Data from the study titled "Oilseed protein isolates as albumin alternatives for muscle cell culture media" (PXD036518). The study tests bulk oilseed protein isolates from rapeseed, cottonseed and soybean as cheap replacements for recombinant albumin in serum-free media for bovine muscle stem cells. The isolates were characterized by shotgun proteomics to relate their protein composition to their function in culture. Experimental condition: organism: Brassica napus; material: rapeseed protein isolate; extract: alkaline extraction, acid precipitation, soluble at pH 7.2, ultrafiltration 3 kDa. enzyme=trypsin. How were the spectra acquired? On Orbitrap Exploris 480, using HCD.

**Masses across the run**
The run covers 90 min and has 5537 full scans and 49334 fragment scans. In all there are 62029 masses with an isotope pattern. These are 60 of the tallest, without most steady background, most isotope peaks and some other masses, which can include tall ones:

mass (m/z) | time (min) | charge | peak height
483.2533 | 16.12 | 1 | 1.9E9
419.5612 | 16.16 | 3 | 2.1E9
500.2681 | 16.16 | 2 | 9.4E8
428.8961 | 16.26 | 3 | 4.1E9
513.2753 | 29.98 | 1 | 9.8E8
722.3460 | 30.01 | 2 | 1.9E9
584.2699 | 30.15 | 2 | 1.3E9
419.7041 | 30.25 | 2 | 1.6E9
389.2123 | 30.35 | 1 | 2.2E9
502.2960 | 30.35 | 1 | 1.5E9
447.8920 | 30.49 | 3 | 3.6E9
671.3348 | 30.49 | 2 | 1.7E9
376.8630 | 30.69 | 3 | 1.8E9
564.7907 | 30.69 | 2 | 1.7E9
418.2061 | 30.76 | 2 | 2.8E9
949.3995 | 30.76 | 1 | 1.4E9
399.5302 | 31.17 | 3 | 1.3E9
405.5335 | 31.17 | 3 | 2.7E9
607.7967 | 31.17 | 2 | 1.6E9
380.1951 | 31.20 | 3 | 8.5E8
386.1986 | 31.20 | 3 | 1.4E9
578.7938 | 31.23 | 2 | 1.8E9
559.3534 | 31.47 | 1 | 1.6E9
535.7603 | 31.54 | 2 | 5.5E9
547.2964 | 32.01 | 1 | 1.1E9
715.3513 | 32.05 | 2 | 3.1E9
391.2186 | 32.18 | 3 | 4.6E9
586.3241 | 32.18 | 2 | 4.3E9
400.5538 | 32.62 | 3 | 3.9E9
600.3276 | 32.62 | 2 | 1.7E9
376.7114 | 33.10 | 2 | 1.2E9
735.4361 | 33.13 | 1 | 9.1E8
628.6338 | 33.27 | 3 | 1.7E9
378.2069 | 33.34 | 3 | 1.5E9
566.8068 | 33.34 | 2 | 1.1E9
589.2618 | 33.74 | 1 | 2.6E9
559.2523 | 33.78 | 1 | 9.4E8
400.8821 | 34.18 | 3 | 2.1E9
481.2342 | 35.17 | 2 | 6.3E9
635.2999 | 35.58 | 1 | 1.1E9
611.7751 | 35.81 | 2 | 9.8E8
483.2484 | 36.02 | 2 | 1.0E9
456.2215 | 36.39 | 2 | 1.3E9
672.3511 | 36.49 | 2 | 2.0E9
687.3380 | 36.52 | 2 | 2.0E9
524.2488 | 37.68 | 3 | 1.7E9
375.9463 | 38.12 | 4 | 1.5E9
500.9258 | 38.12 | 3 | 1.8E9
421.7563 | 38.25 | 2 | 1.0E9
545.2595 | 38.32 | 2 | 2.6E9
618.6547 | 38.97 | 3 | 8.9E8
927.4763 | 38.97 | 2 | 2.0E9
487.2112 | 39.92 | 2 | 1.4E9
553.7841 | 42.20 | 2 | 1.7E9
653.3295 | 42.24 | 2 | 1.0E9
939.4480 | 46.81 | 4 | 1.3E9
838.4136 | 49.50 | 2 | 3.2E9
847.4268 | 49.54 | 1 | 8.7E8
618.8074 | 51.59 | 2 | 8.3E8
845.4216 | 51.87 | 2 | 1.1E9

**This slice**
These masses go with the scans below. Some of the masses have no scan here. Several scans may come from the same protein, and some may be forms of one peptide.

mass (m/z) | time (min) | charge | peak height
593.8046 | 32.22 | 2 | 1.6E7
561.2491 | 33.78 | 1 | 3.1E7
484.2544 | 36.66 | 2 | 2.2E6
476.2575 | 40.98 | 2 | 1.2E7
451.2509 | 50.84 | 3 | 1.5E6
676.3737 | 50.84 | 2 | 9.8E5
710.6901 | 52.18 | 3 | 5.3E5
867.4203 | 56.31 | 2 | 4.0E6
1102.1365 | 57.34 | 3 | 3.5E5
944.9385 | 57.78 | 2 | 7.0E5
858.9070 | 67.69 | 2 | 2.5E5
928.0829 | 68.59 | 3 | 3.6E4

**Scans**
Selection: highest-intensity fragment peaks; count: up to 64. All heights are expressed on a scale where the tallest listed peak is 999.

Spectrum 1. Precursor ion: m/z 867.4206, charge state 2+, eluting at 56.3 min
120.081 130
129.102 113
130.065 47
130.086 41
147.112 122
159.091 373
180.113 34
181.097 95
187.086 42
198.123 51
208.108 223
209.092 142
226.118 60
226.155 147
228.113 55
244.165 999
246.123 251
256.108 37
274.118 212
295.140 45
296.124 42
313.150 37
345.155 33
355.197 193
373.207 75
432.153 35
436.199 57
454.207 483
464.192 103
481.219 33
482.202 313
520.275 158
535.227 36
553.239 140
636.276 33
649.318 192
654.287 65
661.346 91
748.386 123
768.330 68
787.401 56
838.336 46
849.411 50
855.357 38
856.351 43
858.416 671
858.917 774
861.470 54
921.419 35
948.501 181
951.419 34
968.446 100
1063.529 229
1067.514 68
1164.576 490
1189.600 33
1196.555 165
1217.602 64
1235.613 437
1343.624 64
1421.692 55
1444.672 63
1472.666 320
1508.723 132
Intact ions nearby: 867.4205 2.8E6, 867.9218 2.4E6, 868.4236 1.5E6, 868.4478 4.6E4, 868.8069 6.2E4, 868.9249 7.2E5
Proposed sequence: QPSWATDSLVEFEPK
Estimated probability: 99%
Lower-ranked matches: nothing close
From: thioglucosidase (HID58_043531, A0ABQ8BI90)
Assigned peaks: 120.081 = imm. F, 129.102 = y1-H2O, 130.086 = y1-NH3, 147.112 = y1, 159.091 = imm. W, 198.123 = a2, 208.108 = b2-H2O, 209.092 = b2-NH3, 226.118 = b2, 226.155 = y2-H2O, 244.165 = y2, 246.123 = internal-SW-CO, 256.108 = internal-SW-H2O, 274.118 = internal-SW, 295.140 = b3-H2O, 296.124 = b3-NH3, 313.150 = b3, 345.155 = internal-SWA, 355.197 = y3-H2O, 373.207 = y3, 481.219 = b4-H2O, 482.202 = b4-NH3, 520.275 = y4, 553.239 = b5-NH3, 649.318 = y5, 654.287 = b6-NH3, 748.386 = y6, 768.330 = b7-H2O, 855.357 = b8-H2O, 856.351 = b8-NH3, 858.416 = parent-H2O^2, 858.917 = parent-H2O^2+i, 861.470 = y7, 948.501 = y8, 968.446 = b9-H2O, 1063.529 = y9, 1067.514 = b10-H2O, 1164.576 = y10, 1196.555 = b11-H2O, 1217.602 = y11-H2O, 1235.613 = y11, 1343.624 = b12-H2O, 1421.692 = y12, 1472.666 = b13-H2O, 1508.723 = y13

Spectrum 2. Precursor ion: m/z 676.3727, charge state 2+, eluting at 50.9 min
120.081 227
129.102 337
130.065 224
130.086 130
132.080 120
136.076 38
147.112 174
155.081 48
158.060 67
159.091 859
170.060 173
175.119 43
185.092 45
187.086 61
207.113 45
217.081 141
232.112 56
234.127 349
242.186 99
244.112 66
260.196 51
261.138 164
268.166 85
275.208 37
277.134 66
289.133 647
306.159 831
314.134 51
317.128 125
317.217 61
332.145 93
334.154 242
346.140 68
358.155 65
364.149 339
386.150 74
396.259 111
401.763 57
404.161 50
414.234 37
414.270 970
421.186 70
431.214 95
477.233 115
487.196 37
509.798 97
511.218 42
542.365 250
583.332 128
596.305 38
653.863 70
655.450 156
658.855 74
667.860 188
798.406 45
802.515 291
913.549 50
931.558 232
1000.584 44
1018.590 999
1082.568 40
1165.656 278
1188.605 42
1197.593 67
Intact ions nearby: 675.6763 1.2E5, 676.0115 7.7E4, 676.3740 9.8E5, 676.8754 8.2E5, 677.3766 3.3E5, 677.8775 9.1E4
Proposed sequence: WFSEFLKPGLK
Estimated probability: 99%
Lower-ranked matches: nothing close
From: thioglucosidase (HID58_043531, A0ABQ8BI90)
Assigned peaks: 120.081 = imm. F, 129.102 = y1-H2O, 130.086 = y1-NH3, 147.112 = y1, 155.081 = internal-PG, 159.091 = imm. W, 217.081 = internal-SE, 242.186 = y2-H2O, 260.196 = y2, 268.166 = internal-PGL, 306.159 = a2, 317.217 = y3, 334.154 = b2, 346.140 = internal-FSE-H2O, 364.149 = internal-FSE, 396.259 = y4-H2O, 401.763 = y7^2, 414.270 = y4, 421.186 = b3, 477.233 = internal-SEFL, 509.798 = y9^2, 511.218 = internal-FSEF, 542.365 = y5, 583.332 = y10^2, 655.450 = y6, 667.860 = parent-NH3^2, 802.515 = y7, 913.549 = y8-H2O, 931.558 = y8, 1000.584 = y9-H2O, 1018.590 = y9, 1165.656 = y10, 1188.605 = b10-NH3

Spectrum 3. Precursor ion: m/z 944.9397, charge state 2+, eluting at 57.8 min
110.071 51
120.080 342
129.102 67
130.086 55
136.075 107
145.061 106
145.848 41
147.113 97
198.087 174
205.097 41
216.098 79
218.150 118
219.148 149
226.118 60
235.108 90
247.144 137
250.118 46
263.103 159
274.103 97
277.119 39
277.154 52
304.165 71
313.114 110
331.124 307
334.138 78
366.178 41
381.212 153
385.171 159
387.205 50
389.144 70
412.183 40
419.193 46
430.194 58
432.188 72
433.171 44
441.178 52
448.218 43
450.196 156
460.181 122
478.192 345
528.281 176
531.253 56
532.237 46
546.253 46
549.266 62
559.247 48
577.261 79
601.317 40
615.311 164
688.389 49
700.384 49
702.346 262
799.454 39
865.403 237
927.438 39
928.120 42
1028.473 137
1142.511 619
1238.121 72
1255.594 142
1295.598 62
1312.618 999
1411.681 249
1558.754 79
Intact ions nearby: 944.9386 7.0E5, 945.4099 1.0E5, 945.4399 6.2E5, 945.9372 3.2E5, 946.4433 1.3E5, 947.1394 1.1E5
Proposed sequence: GSADFVGINYYSSFYAK
Estimated probability: 99%
Lower-ranked matches: nothing close
From: thioglucosidase (HID58_043531, A0ABQ8BI90)
Assigned peaks: 120.080 = imm. F, 129.102 = y1-H2O, 130.086 = y1-NH3, 136.075 = imm. Y, 145.061 = b2, 147.113 = y1, 198.087 = b3-H2O, 216.098 = b3, 218.150 = y2, 219.148 = internal-FV-CO, 235.108 = internal-SF, 247.144 = internal-FV, 263.103 = internal-DF, 274.103 = internal-SAD, 304.165 = internal-FVG, 313.114 = b4-H2O, 331.124 = b4, 334.138 = internal-ADF, 381.212 = y3, 419.193 = internal-DFVG, 441.178 = internal-NYY, 448.218 = internal-GINY, 450.196 = a5, 460.181 = b5-H2O, 478.192 = b5, 528.281 = y4, 549.266 = a6, 559.247 = b6-H2O, 577.261 = b6, 615.311 = y5, 702.346 = y6, 865.403 = y7, 1028.473 = y8, 1142.511 = y9, 1255.594 = y10, 1295.598 = y11-NH3, 1312.618 = y11, 1411.681 = y12, 1558.754 = y13

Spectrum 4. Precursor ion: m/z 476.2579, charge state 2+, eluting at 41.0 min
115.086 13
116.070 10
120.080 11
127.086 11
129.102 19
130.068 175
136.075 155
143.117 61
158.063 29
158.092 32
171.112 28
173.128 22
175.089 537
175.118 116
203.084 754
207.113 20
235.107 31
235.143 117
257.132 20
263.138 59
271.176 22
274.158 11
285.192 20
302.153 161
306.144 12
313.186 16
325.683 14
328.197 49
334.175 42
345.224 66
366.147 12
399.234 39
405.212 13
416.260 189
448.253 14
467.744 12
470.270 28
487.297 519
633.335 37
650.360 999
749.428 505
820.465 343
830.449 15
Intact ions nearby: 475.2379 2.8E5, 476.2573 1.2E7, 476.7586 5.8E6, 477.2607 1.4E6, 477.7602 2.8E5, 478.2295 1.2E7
Proposed sequence: MAVYAAGLR
Estimated probability: 99%
Lower-ranked matches: nothing close
From: thioglucosidase (HID58_043531, A0ABQ8BI90)
Assigned peaks: 136.075 = imm. Y, 143.117 = internal-AV-CO, 158.092 = y1-NH3, 171.112 = internal-AV, 175.089 = a2, 175.118 = y1, 203.084 = b2, 207.113 = internal-YA-CO, 235.107 = internal-YA, 235.143 = internal-VY-CO, 263.138 = internal-VY, 271.176 = y2-NH3, 274.158 = a3, 302.153 = b3, 306.144 = internal-YAA, 313.186 = internal-AAGL, 325.683 = y6^2, 328.197 = y3-NH3, 334.175 = internal-AVY, 345.224 = y3, 399.234 = y4-NH3, 405.212 = internal-AVYA, 416.260 = y4, 467.744 = parent-NH3^2, 470.270 = y5-NH3, 487.297 = y5, 633.335 = y6-NH3, 650.360 = y6, 749.428 = y7, 820.465 = y8

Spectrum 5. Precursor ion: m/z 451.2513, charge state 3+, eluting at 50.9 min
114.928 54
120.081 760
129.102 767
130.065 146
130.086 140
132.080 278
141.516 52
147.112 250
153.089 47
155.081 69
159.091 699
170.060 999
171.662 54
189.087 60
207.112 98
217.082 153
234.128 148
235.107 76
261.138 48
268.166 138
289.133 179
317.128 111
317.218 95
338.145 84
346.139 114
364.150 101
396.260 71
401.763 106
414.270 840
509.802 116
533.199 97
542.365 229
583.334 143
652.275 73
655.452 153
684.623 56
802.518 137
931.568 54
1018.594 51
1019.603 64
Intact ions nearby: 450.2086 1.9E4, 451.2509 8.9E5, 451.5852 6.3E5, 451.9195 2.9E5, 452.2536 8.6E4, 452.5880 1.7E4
Same neutral mass as scan 2, in a different charge state and at about the same time. Shared peaks include scan 2's y5, y6, y7, y7^2, y8, y9, y9^2 and y10^2.
Proposed sequence: WFSEFLKPGLK
Estimated probability: 99%
Lower-ranked matches: nothing close
From: thioglucosidase (HID58_043531, A0ABQ8BI90)
Assigned peaks: 120.081 = imm. F, 129.102 = y1-H2O, 130.086 = y1-NH3, 147.112 = y1, 155.081 = internal-PG, 159.091 = imm. W, 189.087 = internal-SE-CO, 207.112 = internal-FS-CO, 217.082 = internal-SE, 235.107 = internal-FS, 268.166 = internal-PGL, 317.218 = y3, 346.139 = internal-FSE-H2O, 364.150 = internal-FSE, 396.260 = y4-H2O, 401.763 = y7^2, 414.270 = y4, 509.802 = y9^2, 542.365 = y5, 583.334 = y10^2, 655.452 = y6, 802.518 = y7, 931.568 = y8, 1018.594 = y9, 1019.603 = y9+i

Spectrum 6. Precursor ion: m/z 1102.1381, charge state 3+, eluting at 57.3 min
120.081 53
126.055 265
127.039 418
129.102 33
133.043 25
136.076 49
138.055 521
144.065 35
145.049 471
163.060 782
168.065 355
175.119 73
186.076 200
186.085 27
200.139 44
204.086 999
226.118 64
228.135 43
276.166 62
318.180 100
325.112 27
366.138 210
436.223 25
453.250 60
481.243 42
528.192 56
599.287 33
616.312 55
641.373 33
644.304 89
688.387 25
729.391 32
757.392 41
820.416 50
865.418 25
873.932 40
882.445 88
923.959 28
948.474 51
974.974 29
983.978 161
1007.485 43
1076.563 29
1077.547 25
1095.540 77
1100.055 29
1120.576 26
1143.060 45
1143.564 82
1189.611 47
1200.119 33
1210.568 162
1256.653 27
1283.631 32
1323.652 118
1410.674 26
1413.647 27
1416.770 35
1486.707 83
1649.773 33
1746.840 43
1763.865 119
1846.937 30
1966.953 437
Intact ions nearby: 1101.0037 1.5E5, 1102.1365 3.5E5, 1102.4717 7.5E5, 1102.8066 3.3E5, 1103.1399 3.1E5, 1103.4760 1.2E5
Proposed sequence: FGLYYIDFQNN[+1540.5285]LTR
Estimated probability: 90%
Lower-ranked matches: nothing close
From: thioglucosidase (HID58_043531, A0ABQ8BI90)
Assigned peaks: 120.081 = imm. F, 136.076 = imm. Y, 138.055 = HexNAc fragment, 144.065 = HexNAc fragment, 168.065 = HexNAc-2H2O, 175.119 = y1, 186.076 = HexNAc-H2O, 200.139 = internal-NL-CO, 204.086 = HexNAc, 228.135 = internal-NL, 276.166 = y2, 318.180 = b3, 366.138 = HexHexNAc, 453.250 = a4, 481.243 = b4, 528.192 = Hex2HexNAc, 616.312 = a5, 644.304 = b5, 729.391 = a6, 757.392 = b6, 882.445 = Y0^2, 983.978 = Y1^2, 1007.485 = y8, 1120.576 = y9, 1283.631 = y10, 1763.865 = Y0, 1966.953 = Y1

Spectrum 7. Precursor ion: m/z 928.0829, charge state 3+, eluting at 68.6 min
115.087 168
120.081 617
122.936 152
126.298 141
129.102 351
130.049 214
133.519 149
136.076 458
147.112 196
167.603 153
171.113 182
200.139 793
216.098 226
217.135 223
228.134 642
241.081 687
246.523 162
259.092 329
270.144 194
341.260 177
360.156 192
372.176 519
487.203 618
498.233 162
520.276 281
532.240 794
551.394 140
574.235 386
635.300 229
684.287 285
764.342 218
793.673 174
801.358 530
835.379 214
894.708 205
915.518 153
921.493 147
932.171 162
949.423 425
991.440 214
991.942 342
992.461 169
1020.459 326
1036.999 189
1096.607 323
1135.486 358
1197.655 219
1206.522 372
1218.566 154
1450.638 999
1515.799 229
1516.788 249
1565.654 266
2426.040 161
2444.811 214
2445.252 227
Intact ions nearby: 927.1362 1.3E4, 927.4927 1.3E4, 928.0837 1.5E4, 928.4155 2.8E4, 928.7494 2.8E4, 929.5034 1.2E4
Proposed sequence: [+42.0106]-SELDSQVPTAFDPFADANAEDSGAGTK
Estimated probability: 99%
Lower-ranked matches: nothing close
From: hypothetical protein (BnaA03g48450D, A0A078IBQ8)
Assigned peaks: 120.081 = imm. F, 129.102 = y1-H2O, 130.049 = b1, 147.112 = y1, 200.139 = internal-QV-CO, 216.098 = internal-SQ, 228.134 = internal-QV, 241.081 = b2-H2O, 259.092 = b2, 270.144 = internal-PTA, 360.156 = internal-FDP, 372.176 = b3, 487.203 = b4, 520.276 = y6, 532.240 = internal-PTAFD, 574.235 = b5, 635.300 = y7, 684.287 = b6-H2O, 764.342 = y8, 801.358 = b7, 835.379 = y9, 949.423 = y10, 991.440 = y20^2, 991.942 = y20^2+i, 1020.459 = y11, 1135.486 = y12, 1206.522 = y13, 1450.638 = y15

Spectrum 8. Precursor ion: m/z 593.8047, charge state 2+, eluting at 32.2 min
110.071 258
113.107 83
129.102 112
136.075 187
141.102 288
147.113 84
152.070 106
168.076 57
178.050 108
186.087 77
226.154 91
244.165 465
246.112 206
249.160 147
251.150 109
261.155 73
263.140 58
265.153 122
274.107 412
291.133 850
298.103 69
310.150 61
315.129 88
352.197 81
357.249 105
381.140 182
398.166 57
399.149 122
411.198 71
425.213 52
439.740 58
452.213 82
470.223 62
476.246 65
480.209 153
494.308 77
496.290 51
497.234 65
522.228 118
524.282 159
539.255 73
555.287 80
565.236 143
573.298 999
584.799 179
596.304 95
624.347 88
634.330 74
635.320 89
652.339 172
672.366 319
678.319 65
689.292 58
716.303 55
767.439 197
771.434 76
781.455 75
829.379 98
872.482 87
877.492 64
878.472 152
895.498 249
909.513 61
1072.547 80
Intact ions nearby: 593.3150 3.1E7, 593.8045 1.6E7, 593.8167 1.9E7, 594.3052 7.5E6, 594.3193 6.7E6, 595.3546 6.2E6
Proposed sequence: QGETVVPGGTGGK
Estimated probability: 99%
Lower-ranked matches: nothing close
From: Protein SLE2 (SLE2, I1JLC8, Glycine max) (or a close relative)
Assigned peaks: 129.102 = y1-H2O, 147.113 = y1, 168.076 = b2-H2O, 186.087 = b2, 261.155 = y3, 298.103 = b3-NH3, 315.129 = b3, 398.166 = b4-H2O, 399.149 = b4-NH3, 476.246 = y6, 497.234 = b5-H2O, 555.287 = y7-H2O, 573.298 = y7, 584.799 = parent-H2O^2, 596.304 = b6-H2O, 672.366 = y8, 771.434 = y9, 872.482 = y10

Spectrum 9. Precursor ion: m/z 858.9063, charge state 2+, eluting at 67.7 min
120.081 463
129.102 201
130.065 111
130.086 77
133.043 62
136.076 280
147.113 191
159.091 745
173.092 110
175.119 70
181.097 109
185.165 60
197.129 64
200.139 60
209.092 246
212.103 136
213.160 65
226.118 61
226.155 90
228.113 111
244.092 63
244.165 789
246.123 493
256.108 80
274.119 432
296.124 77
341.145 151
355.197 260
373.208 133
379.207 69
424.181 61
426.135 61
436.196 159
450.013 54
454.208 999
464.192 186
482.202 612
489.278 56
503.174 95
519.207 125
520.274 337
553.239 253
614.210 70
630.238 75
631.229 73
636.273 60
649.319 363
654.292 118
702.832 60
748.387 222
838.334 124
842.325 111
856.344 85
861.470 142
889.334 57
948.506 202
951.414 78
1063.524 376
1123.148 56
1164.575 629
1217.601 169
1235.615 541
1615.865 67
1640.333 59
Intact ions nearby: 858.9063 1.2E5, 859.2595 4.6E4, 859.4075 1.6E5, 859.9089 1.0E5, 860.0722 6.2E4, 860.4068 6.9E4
Relative to scan 1, this peptide measures about 17.03 Da lighter. Recurring here: scan 1's y4, y5, y6, y7, y8, y9, y10 and y11. Moved by the same mass: scan 1's b2 to 209.092, b3 to 296.124.
Proposed sequence: [-17.0265]-QPSWATDSLVEFEPK
Estimated probability: 99%
Lower-ranked matches: nothing close
From: thioglucosidase (HID58_043531, A0ABQ8BI90)
Assigned peaks: 120.081 = imm. F, 129.102 = y1-H2O, 130.086 = y1-NH3, 147.113 = y1, 159.091 = imm. W, 173.092 = internal-AT, 181.097 = a2, 185.165 = internal-LV-CO, 209.092 = b2, 213.160 = internal-LV, 226.155 = y2-H2O, 244.165 = y2, 246.123 = internal-SW-CO, 256.108 = internal-SW-H2O, 274.119 = internal-SW, 296.124 = b3, 355.197 = y3-H2O, 373.208 = y3, 454.208 = a4, 464.192 = b4-H2O, 482.202 = b4, 520.274 = y4, 553.239 = b5, 636.273 = b6-H2O, 649.319 = y5, 654.292 = b6, 702.832 = y12-NH3^2, 748.387 = y6, 838.334 = b8-H2O, 856.344 = b8, 861.470 = y7, 948.506 = y8, 951.414 = b9-H2O, 1063.524 = y9, 1164.575 = y10, 1217.601 = y11-H2O, 1235.615 = y11

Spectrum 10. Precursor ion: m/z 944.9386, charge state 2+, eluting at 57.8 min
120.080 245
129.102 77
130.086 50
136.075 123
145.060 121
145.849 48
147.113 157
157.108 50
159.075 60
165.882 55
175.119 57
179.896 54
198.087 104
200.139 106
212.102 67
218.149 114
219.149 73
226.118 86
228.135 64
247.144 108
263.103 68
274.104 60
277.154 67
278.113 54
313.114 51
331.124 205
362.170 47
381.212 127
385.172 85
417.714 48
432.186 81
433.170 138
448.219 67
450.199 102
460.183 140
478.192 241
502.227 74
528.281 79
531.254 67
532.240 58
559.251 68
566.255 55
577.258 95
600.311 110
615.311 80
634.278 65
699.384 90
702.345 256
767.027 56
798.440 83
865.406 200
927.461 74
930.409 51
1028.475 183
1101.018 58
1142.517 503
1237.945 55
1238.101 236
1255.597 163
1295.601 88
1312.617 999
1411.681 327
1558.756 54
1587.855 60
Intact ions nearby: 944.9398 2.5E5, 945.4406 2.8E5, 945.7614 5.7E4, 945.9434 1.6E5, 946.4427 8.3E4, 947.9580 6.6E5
The same precursor as scan 3 and at about the same time. Recurring here: scan 3's y6, y7, y8, y9, y10, y11, y12 and y13.
Proposed sequence: GSADFVGINYYSSFYAK
Estimated probability: 99%
Lower-ranked matches: nothing close
From: thioglucosidase (HID58_043531, A0ABQ8BI90)
Assigned peaks: 120.080 = imm. F, 129.102 = y1-H2O, 130.086 = y1-NH3, 136.075 = imm. Y, 145.060 = b2, 147.113 = y1, 159.075 = internal-SA, 198.087 = b3-H2O, 200.139 = y2-H2O, 218.149 = y2, 219.149 = internal-FV-CO, 228.135 = internal-IN, 247.144 = internal-FV, 263.103 = internal-DF, 274.104 = internal-SAD, 278.113 = internal-NY, 313.114 = b4-H2O, 331.124 = b4, 362.170 = internal-DFV, 381.212 = y3, 448.219 = internal-GINY, 450.199 = a5, 460.183 = b5-H2O, 478.192 = b5, 528.281 = y4, 559.251 = b6-H2O, 577.258 = b6, 615.311 = y5, 634.278 = b7, 702.345 = y6, 865.406 = y7, 1028.475 = y8, 1142.517 = y9, 1255.597 = y10, 1295.601 = y11-NH3, 1312.617 = y11, 1411.681 = y12, 1558.756 = y13

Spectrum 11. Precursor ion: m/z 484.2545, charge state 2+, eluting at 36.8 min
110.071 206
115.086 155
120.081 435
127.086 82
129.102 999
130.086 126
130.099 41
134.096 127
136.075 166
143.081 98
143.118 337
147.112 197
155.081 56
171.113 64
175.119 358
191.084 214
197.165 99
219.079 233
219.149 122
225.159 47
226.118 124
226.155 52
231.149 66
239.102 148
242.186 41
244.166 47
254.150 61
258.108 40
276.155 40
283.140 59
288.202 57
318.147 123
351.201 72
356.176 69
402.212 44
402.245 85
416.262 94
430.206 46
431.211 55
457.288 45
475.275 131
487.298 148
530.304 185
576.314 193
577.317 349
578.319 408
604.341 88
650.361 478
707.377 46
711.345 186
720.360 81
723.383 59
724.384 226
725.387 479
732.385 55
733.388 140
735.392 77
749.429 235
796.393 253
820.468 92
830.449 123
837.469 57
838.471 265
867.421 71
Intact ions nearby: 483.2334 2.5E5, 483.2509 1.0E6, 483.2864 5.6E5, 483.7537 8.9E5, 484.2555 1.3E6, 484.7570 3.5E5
Against scan 4, the neutral mass is about 15.99 Da heavier. The peaks in common include that scan's y1, y4, y5, y6, y7 and y8. Shifted by that mass: that scan's b2 to 219.079, b3 to 318.147.
Proposed sequence: M[+15.9949]AVYAAGLR
Estimated probability: 99%
Lower-ranked matches: nothing close
From: thioglucosidase (HID58_043531, A0ABQ8BI90)
Assigned peaks: 136.075 = imm. Y, 155.081 = b2-CH4SO, 175.119 = y1, 191.084 = a2, 219.079 = b2, 254.150 = b3-CH4SO, 288.202 = y2, 318.147 = b3, 416.262 = y4, 487.298 = y5, 650.361 = y6, 749.429 = y7, 820.468 = y8

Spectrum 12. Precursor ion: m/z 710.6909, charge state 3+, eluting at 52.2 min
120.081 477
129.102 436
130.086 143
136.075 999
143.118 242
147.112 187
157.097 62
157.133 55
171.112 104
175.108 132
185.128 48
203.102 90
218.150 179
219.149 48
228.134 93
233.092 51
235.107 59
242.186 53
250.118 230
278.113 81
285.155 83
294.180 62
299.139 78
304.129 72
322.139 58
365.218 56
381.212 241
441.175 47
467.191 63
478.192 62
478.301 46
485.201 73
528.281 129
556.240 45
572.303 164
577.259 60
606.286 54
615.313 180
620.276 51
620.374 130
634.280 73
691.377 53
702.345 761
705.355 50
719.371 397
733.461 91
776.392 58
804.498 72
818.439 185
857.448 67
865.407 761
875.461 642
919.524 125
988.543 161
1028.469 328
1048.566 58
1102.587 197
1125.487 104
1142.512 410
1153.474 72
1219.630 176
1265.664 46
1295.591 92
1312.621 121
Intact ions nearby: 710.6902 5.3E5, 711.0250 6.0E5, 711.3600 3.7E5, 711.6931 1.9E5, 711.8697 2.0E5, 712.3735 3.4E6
Relative to scan 3, this peptide measures about 241.19 Da heavier. Shared peaks include scan 3's y3, y4, y5, y6, y7, y8, y9 and y11. Shifted by that mass: that scan's b4 to 572.303 (b6 here), b5 to 719.371 (b7 here), b6 to 818.439 (b8 here).
Proposed sequence: LKGSADFVGINYYSSFYAK
Estimated probability: 99%
Lower-ranked matches: nothing close
From: thioglucosidase (HID58_043531, A0ABQ8BI90)
Assigned peaks: 120.081 = imm. F, 129.102 = y1-H2O, 130.086 = y1-NH3, 136.075 = imm. Y, 143.118 = internal-GI-CO, 147.112 = y1, 157.097 = internal-VG, 171.112 = internal-GI, 218.150 = y2, 228.134 = internal-IN, 235.107 = internal-SF, 242.186 = b2, 250.118 = internal-NY-CO, 278.113 = internal-NY, 285.155 = internal-GIN, 304.129 = internal-SSF-H2O, 322.139 = internal-SSF, 381.212 = y3, 441.175 = internal-NYY, 485.201 = internal-YSSF, 528.281 = y4, 572.303 = b6, 615.313 = y5, 691.377 = a7, 702.345 = y6, 719.371 = b7, 818.439 = b8, 857.448 = b9-H2O, 865.407 = y7, 875.461 = b9, 988.543 = b10, 1028.469 = y8, 1102.587 = b11, 1125.487 = y9-NH3, 1142.512 = y9, 1295.591 = y11-NH3, 1312.621 = y11
Likely co-fragmented peptide: TTGNEDAIAALAFK/2 at m/z 711.36, with 203.102 = b2, 294.180 = y2, 365.218 = y3, 478.301 = y4, 620.374 = y6, 733.461 = y7, 804.498 = y8, 919.524 = y9, 1048.566 = y10, 1219.630 = y12

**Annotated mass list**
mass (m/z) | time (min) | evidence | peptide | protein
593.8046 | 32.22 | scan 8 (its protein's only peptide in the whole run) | QGETVVPGGTGGK | SLE2 (or a close relative) (rests on one peptide)
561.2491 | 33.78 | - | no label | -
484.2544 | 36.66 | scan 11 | M[+15.9949]AVYAAGLR | thioglucosidase (A0ABQ8BI90)
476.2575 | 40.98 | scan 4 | MAVYAAGLR | thioglucosidase (A0ABQ8BI90)
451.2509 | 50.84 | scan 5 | WFSEFLKPGLK | thioglucosidase (A0ABQ8BI90)
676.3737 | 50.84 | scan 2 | WFSEFLKPGLK | thioglucosidase (A0ABQ8BI90)
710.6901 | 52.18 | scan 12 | LKGSADFVGINYYSSFYAK | thioglucosidase (A0ABQ8BI90)
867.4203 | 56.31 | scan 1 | QPSWATDSLVEFEPK | thioglucosidase (A0ABQ8BI90)
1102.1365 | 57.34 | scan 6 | FGLYYIDFQNN[+1540.5285]LTR | thioglucosidase (A0ABQ8BI90)
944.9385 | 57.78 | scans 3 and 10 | GSADFVGINYYSSFYAK | thioglucosidase (A0ABQ8BI90)
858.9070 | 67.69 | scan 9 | [-17.0265]-QPSWATDSLVEFEPK | thioglucosidase (A0ABQ8BI90)
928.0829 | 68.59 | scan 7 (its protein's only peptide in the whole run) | [+42.0106]-SELDSQVPTAFDPFADANAEDSGAGTK | hypothetical protein (A0A078IBQ8) (rests on one peptide)

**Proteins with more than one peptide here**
- Scans 1, 2, 3, 4, 5, 6, 9, 10, 11 and 12: 6 peptides of thioglucosidase (HID58_043531, A0ABQ8BI90). These scans cover residues 333-351, 360-374, 391-399, 485-498 and 506-516 of its 528 residues.